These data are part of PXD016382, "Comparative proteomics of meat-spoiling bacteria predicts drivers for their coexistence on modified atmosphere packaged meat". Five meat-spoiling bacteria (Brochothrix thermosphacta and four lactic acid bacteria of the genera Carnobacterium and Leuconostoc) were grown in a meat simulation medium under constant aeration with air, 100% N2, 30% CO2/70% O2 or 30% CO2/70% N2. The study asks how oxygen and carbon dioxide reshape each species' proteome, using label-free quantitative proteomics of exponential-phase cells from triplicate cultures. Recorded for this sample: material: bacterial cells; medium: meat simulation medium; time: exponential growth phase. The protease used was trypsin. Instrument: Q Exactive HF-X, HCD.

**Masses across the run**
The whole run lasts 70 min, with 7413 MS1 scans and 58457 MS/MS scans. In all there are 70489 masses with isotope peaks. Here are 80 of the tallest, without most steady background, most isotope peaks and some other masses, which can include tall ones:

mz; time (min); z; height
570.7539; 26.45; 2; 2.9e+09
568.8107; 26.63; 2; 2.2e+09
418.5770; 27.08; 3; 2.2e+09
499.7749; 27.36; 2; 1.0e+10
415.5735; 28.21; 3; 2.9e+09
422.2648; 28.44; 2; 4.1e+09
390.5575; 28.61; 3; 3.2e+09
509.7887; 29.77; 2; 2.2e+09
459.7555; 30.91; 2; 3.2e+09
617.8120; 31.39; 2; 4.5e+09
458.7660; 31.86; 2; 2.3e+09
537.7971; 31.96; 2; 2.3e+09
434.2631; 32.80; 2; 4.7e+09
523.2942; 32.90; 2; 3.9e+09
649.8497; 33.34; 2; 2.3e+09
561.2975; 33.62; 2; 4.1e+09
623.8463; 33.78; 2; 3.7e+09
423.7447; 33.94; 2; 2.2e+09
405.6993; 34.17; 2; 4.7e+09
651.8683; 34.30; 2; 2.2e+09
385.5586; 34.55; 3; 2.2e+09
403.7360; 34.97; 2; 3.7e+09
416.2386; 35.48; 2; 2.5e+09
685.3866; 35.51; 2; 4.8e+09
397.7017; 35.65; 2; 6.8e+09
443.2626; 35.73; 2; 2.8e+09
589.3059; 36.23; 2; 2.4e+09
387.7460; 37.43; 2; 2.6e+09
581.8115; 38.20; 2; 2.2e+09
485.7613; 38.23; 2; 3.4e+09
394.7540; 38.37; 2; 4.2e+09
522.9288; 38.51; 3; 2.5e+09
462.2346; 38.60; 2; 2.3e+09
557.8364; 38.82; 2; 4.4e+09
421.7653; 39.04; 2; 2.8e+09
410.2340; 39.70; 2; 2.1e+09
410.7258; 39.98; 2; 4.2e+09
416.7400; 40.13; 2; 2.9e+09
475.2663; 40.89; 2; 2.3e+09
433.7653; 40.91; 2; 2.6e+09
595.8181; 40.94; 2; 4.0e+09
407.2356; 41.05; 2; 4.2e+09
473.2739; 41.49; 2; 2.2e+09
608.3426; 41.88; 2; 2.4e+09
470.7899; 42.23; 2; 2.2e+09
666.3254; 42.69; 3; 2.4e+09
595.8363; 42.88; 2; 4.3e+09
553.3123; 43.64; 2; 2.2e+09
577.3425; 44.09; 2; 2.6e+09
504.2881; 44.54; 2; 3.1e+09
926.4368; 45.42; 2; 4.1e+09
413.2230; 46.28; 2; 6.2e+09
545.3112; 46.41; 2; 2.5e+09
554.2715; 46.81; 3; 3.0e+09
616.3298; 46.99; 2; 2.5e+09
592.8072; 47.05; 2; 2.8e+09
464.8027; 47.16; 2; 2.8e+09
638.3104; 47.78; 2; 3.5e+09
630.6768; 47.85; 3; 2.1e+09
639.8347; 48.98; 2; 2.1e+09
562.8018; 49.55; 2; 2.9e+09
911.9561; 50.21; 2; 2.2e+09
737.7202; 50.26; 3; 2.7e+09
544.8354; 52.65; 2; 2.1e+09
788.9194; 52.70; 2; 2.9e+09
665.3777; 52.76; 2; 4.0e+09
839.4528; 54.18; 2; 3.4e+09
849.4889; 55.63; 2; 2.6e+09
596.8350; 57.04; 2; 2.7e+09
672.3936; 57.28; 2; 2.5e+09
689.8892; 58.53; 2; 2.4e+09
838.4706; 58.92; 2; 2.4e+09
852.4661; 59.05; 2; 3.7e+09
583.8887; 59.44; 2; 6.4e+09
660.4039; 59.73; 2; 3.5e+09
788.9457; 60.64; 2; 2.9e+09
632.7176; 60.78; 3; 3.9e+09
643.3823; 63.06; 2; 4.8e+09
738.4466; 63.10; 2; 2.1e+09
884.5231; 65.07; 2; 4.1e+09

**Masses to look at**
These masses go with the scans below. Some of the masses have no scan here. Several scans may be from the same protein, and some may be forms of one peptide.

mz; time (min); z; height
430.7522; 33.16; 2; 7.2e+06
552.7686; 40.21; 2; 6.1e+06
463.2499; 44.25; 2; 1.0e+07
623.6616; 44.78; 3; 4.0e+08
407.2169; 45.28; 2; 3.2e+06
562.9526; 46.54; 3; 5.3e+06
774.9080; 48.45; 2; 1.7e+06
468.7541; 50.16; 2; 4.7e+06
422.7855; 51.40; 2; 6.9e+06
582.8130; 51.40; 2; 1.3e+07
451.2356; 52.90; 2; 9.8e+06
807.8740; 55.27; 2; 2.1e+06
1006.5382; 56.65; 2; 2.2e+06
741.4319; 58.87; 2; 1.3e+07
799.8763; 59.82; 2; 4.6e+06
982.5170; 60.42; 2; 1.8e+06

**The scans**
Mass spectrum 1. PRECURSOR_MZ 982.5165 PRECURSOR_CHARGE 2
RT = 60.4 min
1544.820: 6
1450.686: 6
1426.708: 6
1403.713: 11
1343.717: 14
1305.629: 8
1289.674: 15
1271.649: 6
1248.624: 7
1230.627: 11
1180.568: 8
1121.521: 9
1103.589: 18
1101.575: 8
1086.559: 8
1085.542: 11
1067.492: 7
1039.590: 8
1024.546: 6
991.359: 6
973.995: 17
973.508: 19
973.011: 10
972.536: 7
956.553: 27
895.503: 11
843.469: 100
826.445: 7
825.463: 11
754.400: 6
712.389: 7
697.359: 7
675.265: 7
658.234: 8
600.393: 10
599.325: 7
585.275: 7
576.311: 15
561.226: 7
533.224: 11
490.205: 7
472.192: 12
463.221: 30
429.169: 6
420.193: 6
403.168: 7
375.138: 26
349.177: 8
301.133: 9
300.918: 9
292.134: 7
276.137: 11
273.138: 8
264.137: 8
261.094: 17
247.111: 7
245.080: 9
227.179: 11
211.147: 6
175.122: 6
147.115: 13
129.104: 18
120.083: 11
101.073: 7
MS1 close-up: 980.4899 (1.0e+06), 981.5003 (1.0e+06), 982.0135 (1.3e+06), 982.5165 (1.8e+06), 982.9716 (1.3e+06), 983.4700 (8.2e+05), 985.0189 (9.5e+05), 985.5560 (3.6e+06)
Interpreted peaks: 147.12: y1 +K; 712.39: y6; 825.46: y7 +L; 972.54: y8 +F; 1101.58: y9 +E; 1230.63: y10 +E; 1343.72: y11 +L; 292.13: b2 +QY; 420.19: b3 +Q; 129.10: y1-H2O; 403.17: b3-NH3; 490.21: b4-NH3; 1121.52: b9-NH3; 101.07: a1; 264.14: a2; 973.01: precursor-H2O^2; 973.51: precursor-NH3^2; 120.08: imm F
ID: QYQSILEEFLNSHNIK isolated at M+1 (99%)

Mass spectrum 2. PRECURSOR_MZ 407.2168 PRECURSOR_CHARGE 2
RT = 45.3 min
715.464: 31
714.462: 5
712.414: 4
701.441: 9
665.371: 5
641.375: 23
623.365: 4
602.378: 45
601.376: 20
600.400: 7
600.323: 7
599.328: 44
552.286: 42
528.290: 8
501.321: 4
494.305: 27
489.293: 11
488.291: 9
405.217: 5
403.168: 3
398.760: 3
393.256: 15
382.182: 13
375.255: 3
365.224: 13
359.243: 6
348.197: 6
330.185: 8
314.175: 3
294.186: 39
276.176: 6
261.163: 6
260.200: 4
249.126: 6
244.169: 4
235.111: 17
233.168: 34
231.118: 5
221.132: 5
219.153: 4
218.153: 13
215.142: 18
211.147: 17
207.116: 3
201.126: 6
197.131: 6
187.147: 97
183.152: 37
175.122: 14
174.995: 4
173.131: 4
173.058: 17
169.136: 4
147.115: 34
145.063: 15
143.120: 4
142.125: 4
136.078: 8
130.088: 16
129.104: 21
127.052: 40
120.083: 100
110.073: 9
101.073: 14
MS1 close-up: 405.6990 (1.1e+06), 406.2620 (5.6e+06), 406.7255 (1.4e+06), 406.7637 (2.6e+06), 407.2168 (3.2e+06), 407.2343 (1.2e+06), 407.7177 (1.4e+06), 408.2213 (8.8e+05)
Interpreted peaks: 147.12: y1 +K; 294.19: y2 +F; 393.26: y3 +V; 494.31: y4 +T; 641.38: y5 +F; 173.06: b2 +GD; 129.10: y1-H2O; 130.09: y1-NH3; 276.18: y2-H2O; 623.37: y5-H2O; 403.17: b4-H2O; 145.06: a2; 330.19: internal FTV-H2O; 348.20: internal FTV; 120.08: imm F
ID: GDFTVFK (99%)
Probably mixed in: TLAYFAK [z=2] - 215.14: b2; 218.15: y2; 365.22: y3; 528.29: y4; 599.33: y5; 712.41: y6

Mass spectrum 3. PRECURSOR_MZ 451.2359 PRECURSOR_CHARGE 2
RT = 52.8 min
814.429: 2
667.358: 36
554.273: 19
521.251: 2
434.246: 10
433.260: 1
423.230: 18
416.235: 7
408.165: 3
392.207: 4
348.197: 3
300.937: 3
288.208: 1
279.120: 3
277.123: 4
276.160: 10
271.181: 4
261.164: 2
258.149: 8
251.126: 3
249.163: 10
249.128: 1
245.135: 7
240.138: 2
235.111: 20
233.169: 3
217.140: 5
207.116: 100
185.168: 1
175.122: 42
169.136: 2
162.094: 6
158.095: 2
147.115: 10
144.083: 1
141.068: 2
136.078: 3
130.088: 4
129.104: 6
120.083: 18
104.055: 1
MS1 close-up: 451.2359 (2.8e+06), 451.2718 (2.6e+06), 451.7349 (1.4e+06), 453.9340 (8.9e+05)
Interpreted peaks: 147.12: y1 +K; 276.16: y2 +E; 423.23: y3 +F; 554.27: y4 +M; 667.36: y5 +L; 814.43: y6 +F; 235.11: b2 +SF; 348.20: b3 +L; 129.10: y1-H2O; 130.09: y1-NH3; 258.15: y2-H2O; 207.12: a2; 217.14: internal LM-CO; 233.17: internal FL-CO; 245.14: internal LM; 249.13: internal FE-CO; 251.13: internal MF-CO; 261.16: internal FL; 277.12: internal FE; 279.12: internal MF; 392.21: internal FLM; 408.17: internal MFE; 521.25: internal LMFE; 104.06: imm M; 120.08: imm F
ID: SFLMFEK (99%)

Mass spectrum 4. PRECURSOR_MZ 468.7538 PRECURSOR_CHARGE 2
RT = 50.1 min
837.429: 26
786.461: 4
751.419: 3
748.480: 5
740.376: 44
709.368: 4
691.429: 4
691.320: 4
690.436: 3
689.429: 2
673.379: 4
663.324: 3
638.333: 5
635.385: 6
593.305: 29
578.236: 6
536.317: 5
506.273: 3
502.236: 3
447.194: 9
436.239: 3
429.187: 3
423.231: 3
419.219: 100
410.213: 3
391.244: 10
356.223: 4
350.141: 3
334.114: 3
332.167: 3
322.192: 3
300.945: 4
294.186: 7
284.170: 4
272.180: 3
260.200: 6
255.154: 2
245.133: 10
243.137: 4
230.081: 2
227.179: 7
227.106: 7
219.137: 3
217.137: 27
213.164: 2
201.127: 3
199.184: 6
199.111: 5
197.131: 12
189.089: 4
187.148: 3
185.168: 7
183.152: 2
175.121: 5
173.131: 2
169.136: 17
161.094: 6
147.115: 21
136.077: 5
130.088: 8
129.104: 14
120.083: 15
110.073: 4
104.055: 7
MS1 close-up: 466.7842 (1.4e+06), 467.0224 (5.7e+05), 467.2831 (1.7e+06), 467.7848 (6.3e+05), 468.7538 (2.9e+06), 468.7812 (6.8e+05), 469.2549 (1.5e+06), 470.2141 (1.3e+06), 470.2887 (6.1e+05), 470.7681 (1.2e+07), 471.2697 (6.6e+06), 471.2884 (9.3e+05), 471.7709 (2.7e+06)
Interpreted peaks: 147.12: y1 +K; 260.20: y2 +L; 391.24: y3 +M; 506.27: y4 +D; 593.31: y5 +S; 740.38: y6 +F; 837.43: y7 +P; 419.22: y7^2; 197.13: b2 +VP; 129.10: y1-H2O; 130.09: y1-NH3; 410.21: y7-H2O^2; 169.14: a2; 217.14: internal PF-CO; 245.13: internal PF; 332.17: internal PFS; 334.11: internal SDM; 350.14: internal FSD; 447.19: internal PFSD; 578.24: internal PFSDM; 691.32: internal PFSDML; 104.06: imm M; 120.08: imm F
ID: VPFSDMLK (99%)

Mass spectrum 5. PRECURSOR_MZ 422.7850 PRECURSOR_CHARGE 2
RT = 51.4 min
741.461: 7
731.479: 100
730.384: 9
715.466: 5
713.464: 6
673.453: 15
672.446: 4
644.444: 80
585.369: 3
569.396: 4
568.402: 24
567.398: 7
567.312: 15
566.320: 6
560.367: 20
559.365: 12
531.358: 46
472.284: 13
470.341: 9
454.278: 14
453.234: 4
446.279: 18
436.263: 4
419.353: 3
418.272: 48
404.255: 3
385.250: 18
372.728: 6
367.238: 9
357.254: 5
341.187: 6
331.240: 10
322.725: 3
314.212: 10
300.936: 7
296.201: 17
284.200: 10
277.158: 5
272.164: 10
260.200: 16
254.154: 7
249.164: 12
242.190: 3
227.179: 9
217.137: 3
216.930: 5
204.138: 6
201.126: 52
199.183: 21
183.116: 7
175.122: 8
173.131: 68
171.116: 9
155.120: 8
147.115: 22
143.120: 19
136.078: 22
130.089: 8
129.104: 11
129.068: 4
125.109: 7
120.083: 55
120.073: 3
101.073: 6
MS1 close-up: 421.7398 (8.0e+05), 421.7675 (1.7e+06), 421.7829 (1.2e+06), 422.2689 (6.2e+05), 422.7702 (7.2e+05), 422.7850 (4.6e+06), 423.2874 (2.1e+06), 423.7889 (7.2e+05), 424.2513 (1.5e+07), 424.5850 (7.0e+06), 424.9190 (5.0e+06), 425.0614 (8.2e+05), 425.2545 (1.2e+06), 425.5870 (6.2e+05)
Interpreted peaks: 147.12: y1 +K; 260.20: y2 +I; 331.24: y3 +A; 418.27: y4 +S; 531.36: y5 +I; 644.44: y6 +L; 322.73: y6^2; 731.48: y7 +S; 201.13: b2 +LS; 314.21: b3 +L; 585.37: b6 +ISA; 129.10: y1-H2O; 130.09: y1-NH3; 242.19: y2-H2O; 713.46: y7-H2O; 183.12: b2-H2O; 296.20: b3-H2O; 173.13: a2; 199.18: internal LI-CO; 227.18: internal LI; 254.15: internal ISA-H2O; 272.16: internal ISA; 385.25: internal LISA
ID: LSLISAIK (99%)

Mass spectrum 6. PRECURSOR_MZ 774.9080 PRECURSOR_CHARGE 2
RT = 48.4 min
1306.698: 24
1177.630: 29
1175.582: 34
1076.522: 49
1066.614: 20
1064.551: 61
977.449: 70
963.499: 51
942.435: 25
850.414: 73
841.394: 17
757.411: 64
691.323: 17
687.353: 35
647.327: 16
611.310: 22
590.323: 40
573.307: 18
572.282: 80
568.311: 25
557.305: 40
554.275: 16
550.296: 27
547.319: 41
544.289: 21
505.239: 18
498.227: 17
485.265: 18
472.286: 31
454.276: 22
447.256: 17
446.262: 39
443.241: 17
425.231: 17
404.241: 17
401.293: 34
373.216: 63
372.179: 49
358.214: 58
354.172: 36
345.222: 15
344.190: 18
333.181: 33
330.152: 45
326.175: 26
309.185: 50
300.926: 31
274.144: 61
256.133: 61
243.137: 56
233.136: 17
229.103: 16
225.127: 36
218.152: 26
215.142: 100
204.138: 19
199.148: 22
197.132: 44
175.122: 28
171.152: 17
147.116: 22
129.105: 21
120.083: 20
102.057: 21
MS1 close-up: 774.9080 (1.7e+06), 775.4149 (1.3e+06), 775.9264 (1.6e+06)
Interpreted peaks: 147.12: y1 +K; 358.21: y3 +PN; 573.31: y5 +NT; 687.35: y6 +N; 850.41: y7 +Y; 963.50: y8 +L; 1064.55: y9 +T; 1177.63: y10 +L; 1306.70: y11 +E; 243.14: b2 +EI; 372.18: b3 +E; 485.27: b4 +L; 129.11: y1-H2O; 225.13: b2-H2O; 354.17: b3-H2O; 568.31: b5-H2O; 102.06: a1; 215.14: a2; 344.19: a3
ID: EIELTLYNNTPNK (99%)

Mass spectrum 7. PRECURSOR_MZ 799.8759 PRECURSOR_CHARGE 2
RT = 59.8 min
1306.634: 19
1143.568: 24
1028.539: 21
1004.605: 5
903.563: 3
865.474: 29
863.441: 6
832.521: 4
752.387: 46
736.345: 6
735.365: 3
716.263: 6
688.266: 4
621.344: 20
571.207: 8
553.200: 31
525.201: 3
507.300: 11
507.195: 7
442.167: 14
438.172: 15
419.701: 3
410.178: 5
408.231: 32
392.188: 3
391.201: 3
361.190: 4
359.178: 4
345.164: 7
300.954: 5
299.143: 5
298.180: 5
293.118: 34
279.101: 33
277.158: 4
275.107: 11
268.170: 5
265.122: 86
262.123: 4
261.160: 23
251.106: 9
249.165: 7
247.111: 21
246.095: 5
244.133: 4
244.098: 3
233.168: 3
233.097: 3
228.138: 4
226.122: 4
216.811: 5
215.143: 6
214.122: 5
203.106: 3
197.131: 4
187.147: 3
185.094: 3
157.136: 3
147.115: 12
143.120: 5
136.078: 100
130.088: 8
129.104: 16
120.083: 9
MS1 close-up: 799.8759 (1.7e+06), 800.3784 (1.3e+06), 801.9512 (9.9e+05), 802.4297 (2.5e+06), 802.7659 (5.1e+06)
Interpreted peaks: 147.12: y1 +K; 261.16: y2 +N; 408.23: y3 +F; 507.30: y4 +V; 621.34: y5 +N; 752.39: y6 +M; 865.47: y7 +I; 1028.54: y8 +Y; 1143.57: y9 +D; 1306.63: y10 +Y; 293.12: b2 +EY; 571.21: b4 +YD; 129.10: y1-H2O; 130.09: y1-NH3; 244.13: y2-NH3; 391.20: y3-NH3; 275.11: b2-H2O; 438.17: b3-H2O; 553.20: b4-H2O; 716.26: b5-H2O; 265.12: a2; 214.12: internal NV; 246.10: internal MN; 249.17: internal YI-CO; 251.11: internal YD-CO; 262.12: internal FN; 277.16: internal YI; 279.10: internal YD; 345.16: internal MNV; 359.18: internal IMN; 361.19: internal NVF; 392.19: internal DYI; 442.17: internal YYD; 120.08: imm F; 136.08: imm Y
ID: EYYDYIMNVFNK (99%)

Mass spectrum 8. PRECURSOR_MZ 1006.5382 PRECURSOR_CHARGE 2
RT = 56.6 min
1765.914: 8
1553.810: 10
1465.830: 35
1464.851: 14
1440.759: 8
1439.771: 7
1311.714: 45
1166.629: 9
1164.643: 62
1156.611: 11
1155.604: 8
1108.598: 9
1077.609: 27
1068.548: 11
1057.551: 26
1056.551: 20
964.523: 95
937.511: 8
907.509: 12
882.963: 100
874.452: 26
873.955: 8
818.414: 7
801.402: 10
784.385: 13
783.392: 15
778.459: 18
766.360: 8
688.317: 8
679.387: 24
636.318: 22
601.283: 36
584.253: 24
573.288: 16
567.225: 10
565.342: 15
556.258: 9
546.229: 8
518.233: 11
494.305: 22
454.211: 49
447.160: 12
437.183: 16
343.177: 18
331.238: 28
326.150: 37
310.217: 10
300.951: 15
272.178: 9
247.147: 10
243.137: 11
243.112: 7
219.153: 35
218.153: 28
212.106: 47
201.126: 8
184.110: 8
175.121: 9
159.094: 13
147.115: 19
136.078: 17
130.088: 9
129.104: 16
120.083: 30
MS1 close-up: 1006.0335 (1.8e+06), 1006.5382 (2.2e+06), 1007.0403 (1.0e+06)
Interpreted peaks: 147.12: y1 +K; 218.15: y2 +A; 331.24: y3 +L; 494.31: y4 +Y; 565.34: y5 +A; 679.39: y6 +N; 778.46: y7 +V; 907.51: y8 +E; 964.52: y9 +G; 1077.61: y10 +I; 1164.64: y11 +S; 1311.71: y12 +F; 1439.77: y13 +Q; 1553.81: y14 +N; 882.96: y16^2 +PN; 247.15: b2 +FV; 129.10: y1-H2O; 130.09: y1-NH3; 201.13: y2-NH3; 873.96: y16-H2O^2; 874.45: y16-NH3^2; 219.15: a2; 184.11: internal PN-CO; 212.11: internal PN; 243.11: internal NQ; 326.15: internal PNN; 454.21: internal PNNQ; 601.28: internal PNNQF; 688.32: internal PNNQFS; 120.08: imm F; 136.08: imm Y
ID: FVPNNQFSIGEVNAYLAK isolated at M+1 (99%)

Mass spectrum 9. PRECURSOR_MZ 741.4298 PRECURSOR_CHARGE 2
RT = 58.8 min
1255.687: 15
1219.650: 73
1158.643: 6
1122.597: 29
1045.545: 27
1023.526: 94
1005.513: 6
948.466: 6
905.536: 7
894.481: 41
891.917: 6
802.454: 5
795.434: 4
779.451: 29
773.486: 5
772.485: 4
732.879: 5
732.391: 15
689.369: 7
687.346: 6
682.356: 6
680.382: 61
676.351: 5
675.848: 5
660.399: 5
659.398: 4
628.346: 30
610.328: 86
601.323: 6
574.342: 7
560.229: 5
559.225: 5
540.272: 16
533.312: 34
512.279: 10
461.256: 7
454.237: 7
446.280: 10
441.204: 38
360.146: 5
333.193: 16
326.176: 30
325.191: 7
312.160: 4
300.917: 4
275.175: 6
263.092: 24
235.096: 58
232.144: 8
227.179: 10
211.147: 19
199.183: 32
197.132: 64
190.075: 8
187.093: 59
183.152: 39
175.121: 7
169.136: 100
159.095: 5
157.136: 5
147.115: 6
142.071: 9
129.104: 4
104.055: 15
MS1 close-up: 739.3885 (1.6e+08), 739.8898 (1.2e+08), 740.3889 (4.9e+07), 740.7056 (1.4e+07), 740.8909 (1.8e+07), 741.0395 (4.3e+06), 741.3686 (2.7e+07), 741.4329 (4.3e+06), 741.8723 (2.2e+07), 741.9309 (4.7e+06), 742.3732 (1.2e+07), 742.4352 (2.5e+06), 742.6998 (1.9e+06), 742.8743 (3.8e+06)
Interpreted peaks: 147.12: y1 +K; 275.18: y2 +Q; 461.26: y3 +W; 574.34: y4 +L; 689.37: y5 +D; 802.45: y6 +I; 1045.55: y8 +NE; 1158.64: y9 +I; 1255.69: y10 +P; 628.35: y10^2; 227.18: b2 +II; 129.10: y1-H2O; 199.18: a2; 159.10: imm W
ID: IIPINEIDLWQK (90%)

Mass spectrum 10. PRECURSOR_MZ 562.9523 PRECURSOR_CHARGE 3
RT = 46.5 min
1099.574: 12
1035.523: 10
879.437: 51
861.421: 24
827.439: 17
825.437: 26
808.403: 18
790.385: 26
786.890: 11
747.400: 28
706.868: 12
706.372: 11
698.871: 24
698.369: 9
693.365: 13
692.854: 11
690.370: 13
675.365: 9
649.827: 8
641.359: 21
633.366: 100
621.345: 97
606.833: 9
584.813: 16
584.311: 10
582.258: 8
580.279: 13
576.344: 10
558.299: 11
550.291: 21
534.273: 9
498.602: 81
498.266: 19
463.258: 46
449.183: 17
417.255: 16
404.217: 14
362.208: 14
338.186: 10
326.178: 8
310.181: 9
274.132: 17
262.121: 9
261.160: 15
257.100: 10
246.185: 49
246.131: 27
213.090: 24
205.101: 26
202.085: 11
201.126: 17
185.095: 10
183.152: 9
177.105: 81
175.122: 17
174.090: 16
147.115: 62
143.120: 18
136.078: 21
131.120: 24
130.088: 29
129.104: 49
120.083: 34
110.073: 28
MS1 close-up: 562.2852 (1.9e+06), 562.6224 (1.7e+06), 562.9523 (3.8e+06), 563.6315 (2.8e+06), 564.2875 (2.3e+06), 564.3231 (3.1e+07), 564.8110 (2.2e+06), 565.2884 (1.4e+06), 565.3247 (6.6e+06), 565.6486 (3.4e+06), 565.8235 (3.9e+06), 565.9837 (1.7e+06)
Interpreted peaks: 147.12: y1 +K; 310.18: y2 +Y; 558.30: y4 +TF; 1099.57: y9; 550.29: y9^2; 606.83: y10^2 +I; 692.85: y12^2 +GD; 202.09: b2 +NS; 129.10: y1-H2O; 130.09: y1-NH3; 174.09: a2; 110.07: imm H; 120.08: imm F; 136.08: imm Y
ID: NSTGDIGYAHITFYK (99%)

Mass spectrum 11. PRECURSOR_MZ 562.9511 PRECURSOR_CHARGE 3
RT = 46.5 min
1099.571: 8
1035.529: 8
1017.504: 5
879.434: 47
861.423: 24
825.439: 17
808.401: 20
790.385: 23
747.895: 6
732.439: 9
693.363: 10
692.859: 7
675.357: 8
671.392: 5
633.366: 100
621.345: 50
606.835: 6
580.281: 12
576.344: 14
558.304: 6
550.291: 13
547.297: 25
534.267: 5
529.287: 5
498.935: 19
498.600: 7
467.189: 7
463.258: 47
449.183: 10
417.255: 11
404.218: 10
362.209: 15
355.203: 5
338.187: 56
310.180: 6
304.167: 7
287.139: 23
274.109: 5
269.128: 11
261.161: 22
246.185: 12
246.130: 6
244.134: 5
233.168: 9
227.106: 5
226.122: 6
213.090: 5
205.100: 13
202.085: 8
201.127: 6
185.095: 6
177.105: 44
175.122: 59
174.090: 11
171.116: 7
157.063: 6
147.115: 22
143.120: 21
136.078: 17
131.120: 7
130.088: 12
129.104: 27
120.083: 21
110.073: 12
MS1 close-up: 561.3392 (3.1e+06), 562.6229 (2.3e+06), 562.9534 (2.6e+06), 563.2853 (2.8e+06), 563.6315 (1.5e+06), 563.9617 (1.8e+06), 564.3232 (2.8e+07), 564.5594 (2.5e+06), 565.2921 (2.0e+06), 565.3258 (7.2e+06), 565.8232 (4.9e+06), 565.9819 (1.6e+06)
The same precursor as scan 10 and at about the same time. Shared peaks include that scan's b2, y1, y2, y4, y9, y9^2, y10^2 and y12^2.
Interpreted peaks: 147.12: y1 +K; 310.18: y2 +Y; 558.30: y4 +TF; 671.39: y5 +I; 1099.57: y9; 550.29: y9^2; 606.84: y10^2 +I; 692.86: y12^2 +GD; 202.09: b2 +NS; 129.10: y1-H2O; 130.09: y1-NH3; 174.09: a2; 110.07: imm H; 120.08: imm F; 136.08: imm Y; 693.36: y12^2+i
ID: NSTGDIGYAHITFYK (90%)

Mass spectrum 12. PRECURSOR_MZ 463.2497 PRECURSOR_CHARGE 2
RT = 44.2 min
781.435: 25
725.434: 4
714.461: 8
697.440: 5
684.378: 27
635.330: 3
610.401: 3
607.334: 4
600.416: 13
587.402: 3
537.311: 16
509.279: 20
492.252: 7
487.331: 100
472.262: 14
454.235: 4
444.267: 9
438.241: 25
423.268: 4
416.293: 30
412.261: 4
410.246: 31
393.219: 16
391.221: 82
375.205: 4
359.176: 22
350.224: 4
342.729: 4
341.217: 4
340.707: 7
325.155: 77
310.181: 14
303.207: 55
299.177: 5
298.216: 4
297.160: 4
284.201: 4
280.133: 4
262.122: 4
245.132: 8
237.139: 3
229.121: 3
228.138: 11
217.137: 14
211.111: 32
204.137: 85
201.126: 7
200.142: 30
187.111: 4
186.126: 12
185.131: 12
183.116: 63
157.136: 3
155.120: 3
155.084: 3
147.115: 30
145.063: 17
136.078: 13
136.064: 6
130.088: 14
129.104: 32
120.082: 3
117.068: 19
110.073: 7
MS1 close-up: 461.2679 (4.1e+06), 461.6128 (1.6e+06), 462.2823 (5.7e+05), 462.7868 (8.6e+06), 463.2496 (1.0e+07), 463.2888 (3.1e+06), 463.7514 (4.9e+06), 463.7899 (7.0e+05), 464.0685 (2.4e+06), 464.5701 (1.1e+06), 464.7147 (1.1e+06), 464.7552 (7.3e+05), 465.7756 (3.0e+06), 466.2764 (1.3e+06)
Interpreted peaks: 147.12: y1 +K; 310.18: y2 +Y; 423.27: y3 +I; 537.31: y4 +N; 684.38: y5 +F; 781.44: y6 +P; 391.22: y6^2; 145.06: b2 +GS; 129.10: y1-H2O; 130.09: y1-NH3; 117.07: a2; 359.18: internal PFN; 472.26: internal PFNI; 635.33: internal PFNIY; 120.08: imm F; 136.08: imm Y
ID: GSPFNIYK (99%)

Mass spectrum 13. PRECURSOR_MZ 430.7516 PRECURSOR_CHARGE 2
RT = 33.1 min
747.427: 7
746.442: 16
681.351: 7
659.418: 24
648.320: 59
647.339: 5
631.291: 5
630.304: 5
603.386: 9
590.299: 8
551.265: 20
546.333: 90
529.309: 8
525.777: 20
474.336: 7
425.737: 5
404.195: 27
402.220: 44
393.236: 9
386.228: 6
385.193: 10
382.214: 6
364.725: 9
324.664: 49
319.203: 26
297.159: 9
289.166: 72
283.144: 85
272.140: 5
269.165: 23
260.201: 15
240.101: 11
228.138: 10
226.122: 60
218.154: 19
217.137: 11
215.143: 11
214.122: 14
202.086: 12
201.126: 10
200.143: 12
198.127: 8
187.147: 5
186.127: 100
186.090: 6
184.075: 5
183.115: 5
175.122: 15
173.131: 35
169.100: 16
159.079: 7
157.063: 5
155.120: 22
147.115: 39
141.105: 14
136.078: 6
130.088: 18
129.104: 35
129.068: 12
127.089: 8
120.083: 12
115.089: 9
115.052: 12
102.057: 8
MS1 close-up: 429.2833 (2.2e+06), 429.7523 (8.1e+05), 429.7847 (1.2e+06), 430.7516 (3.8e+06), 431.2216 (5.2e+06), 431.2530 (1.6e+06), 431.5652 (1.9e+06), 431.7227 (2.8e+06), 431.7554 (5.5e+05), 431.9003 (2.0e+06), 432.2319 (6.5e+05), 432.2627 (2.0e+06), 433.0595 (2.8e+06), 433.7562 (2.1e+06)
Interpreted peaks: 147.12: y1 +K; 218.15: y2 +A; 319.20: y3 +T; 546.33: y5 +NL; 659.42: y6 +I; 115.05: b2 +GG; 202.09: b3 +S; 129.10: y1-H2O; 130.09: y1-NH3; 200.14: y2-H2O; 201.13: y2-NH3; 529.31: y5-NH3; 364.73: y7-H2O^2; 393.24: y8-H2O^2; 184.08: b3-H2O; 297.16: b4-H2O
ID: GGSINLTAK (95%)

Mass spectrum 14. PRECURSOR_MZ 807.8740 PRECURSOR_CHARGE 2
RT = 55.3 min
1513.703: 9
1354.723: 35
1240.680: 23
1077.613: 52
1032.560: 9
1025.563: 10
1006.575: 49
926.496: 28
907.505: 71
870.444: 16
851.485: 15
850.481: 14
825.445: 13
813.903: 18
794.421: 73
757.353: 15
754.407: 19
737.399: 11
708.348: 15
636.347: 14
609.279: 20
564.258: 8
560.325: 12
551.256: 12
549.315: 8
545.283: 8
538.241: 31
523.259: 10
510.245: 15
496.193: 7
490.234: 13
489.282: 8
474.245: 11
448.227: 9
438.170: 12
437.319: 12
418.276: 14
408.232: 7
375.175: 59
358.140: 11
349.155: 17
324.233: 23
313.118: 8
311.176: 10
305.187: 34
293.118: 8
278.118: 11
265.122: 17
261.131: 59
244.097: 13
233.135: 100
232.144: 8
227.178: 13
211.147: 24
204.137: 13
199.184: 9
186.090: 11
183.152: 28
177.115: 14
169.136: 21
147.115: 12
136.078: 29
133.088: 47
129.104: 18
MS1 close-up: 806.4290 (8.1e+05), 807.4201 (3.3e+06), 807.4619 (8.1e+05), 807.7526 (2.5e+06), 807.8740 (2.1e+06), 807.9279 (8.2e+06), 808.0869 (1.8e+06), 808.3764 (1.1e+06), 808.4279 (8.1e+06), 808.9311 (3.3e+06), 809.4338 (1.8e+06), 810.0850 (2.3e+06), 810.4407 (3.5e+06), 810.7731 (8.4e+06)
Against scan 7, this peptide measures about 16.00 Da heavier. Recurring here: that scan's b2, y1 and y3.
Interpreted peaks: 147.12: y1 +K; 408.23: y3 +FN; 293.12: b2 +EY; 489.28: y4-H2O; 438.17: b3-H2O; 265.12: a2; 136.08: imm Y
ID: EYYDYIM(+15.99)NVFNK (90%)

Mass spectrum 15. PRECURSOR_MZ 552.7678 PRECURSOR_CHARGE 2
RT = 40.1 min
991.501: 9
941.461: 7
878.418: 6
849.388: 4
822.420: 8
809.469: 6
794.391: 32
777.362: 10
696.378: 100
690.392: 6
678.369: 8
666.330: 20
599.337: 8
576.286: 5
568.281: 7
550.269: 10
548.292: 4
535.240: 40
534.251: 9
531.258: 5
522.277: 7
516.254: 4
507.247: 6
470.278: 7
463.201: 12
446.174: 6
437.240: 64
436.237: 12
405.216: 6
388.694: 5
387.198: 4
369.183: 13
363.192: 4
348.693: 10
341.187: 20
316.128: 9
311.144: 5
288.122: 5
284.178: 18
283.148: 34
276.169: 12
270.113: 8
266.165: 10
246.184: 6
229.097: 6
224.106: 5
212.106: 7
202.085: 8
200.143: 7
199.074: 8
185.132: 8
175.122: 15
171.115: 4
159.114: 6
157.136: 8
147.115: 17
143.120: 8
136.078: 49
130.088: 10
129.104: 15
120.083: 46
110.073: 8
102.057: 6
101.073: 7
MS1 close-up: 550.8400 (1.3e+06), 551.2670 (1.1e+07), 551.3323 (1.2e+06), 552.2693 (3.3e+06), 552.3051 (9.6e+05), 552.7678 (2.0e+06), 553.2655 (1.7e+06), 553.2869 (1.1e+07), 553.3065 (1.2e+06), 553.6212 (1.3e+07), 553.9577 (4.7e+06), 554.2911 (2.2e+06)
Interpreted peaks: 175.12: y1 +R; 276.17: y2 +T; 405.22: y3 +E; 666.33: y5 +NF; 794.39: y6 +Q; 941.46: y7 +F; 311.14: b2 +YF; 777.36: y6-NH3; 388.69: y6-H2O^2; 535.24: b4-H2O; 283.15: a2; 101.07: imm Q; 102.06: imm E; 120.08: imm F; 136.08: imm Y
ID: YFQNFETR (99%)
Probably mixed in: ESAVFSNNIPESVHK [z=3] - 147.12: y1; 284.18: y2; 288.12: b3; 470.28: y4; 696.38: y6; 809.47: y7; 849.39: b8

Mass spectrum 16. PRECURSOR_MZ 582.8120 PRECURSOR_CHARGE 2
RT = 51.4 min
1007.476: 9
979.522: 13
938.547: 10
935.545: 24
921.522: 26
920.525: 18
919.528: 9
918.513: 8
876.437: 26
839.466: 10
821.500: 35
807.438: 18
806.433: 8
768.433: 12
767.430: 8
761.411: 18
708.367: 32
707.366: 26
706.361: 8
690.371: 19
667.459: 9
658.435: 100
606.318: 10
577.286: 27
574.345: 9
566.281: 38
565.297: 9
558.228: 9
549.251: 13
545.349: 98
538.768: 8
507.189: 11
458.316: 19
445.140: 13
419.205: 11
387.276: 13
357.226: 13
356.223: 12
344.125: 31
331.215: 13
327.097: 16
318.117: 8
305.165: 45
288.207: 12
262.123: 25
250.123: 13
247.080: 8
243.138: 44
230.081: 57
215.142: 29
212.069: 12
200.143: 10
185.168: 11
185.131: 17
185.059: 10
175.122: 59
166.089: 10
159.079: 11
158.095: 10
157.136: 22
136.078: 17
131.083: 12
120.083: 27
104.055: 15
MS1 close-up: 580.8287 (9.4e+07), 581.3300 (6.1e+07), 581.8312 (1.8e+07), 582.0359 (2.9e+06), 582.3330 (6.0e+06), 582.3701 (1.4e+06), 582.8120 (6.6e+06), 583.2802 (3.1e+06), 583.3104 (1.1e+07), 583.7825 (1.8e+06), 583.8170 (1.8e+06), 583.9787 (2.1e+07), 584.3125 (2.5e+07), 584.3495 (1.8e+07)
Interpreted peaks: 175.12: y1 +R; 288.21: y2 +I; 387.28: y3 +V; 458.32: y4 +A; 545.35: y5 +S; 658.44: y6 +L; 821.50: y7 +Y; 935.55: y8 +N; 230.08: b2 +DN; 344.13: b3 +N; 507.19: b4 +Y; 158.10: y1-NH3; 918.51: y8-NH3; 212.07: b2-H2O; 327.10: b3-NH3; 131.08: internal SA-CO; 159.08: internal SA; 136.08: imm Y
ID: DNNYLSAVIR (99%)

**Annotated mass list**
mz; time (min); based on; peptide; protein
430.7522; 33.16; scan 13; GGSINLTAK; DUF853 domain-containing protein (A0A291BUX7)
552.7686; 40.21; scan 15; YFQNFETR; DUF853 domain-containing protein (A0A291BUX7)
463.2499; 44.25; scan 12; GSPFNIYK; DUF853 domain-containing protein (A0A291BUX7)
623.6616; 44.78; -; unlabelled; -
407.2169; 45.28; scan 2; GDFTVFK; DUF853 domain-containing protein (A0A291BUX7)
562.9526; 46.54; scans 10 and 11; NSTGDIGYAHITFYK; DUF853 domain-containing protein (A0A291BUX7)
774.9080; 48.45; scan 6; EIELTLYNNTPNK; DUF853 domain-containing protein (A0A291BUX7)
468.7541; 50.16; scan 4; VPFSDMLK; DUF853 domain-containing protein (A0A291BUX7)
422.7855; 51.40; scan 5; LSLISAIK; DUF853 domain-containing protein (A0A291BUX7)
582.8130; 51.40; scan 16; DNNYLSAVIR; DUF853 domain-containing protein (A0A291BUX7)
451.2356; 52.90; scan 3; SFLMFEK; DUF853 domain-containing protein (A0A291BUX7)
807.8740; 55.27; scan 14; EYYDYIM(+15.99)NVFNK; DUF853 domain-containing protein (A0A291BUX7)
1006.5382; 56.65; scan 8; FVPNNQFSIGEVNAYLAK isolated at M+1; DUF853 domain-containing protein (A0A291BUX7)
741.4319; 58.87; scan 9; IIPINEIDLWQK; DUF853 domain-containing protein (A0A291BUX7)
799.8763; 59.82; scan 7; EYYDYIMNVFNK; DUF853 domain-containing protein (A0A291BUX7)
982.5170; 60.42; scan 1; QYQSILEEFLNSHNIK isolated at M+1; DUF853 domain-containing protein (A0A291BUX7)

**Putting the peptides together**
- Scans 1, 2, 3, 4, 5, 6, 7, 8, 9, 10, 11, 12, 13, 14, 15 and 16: 14 peptides of DUF853 domain-containing protein (CNY62_00580, A0A291BUX7). These scans cover residues 7-18, 42-56, 125-141, 349-356, 509-520, 552-558, 562-571, 719-736, 796-808, 858-872, 1020-1035 and 1071-1078 of its 1723 residues.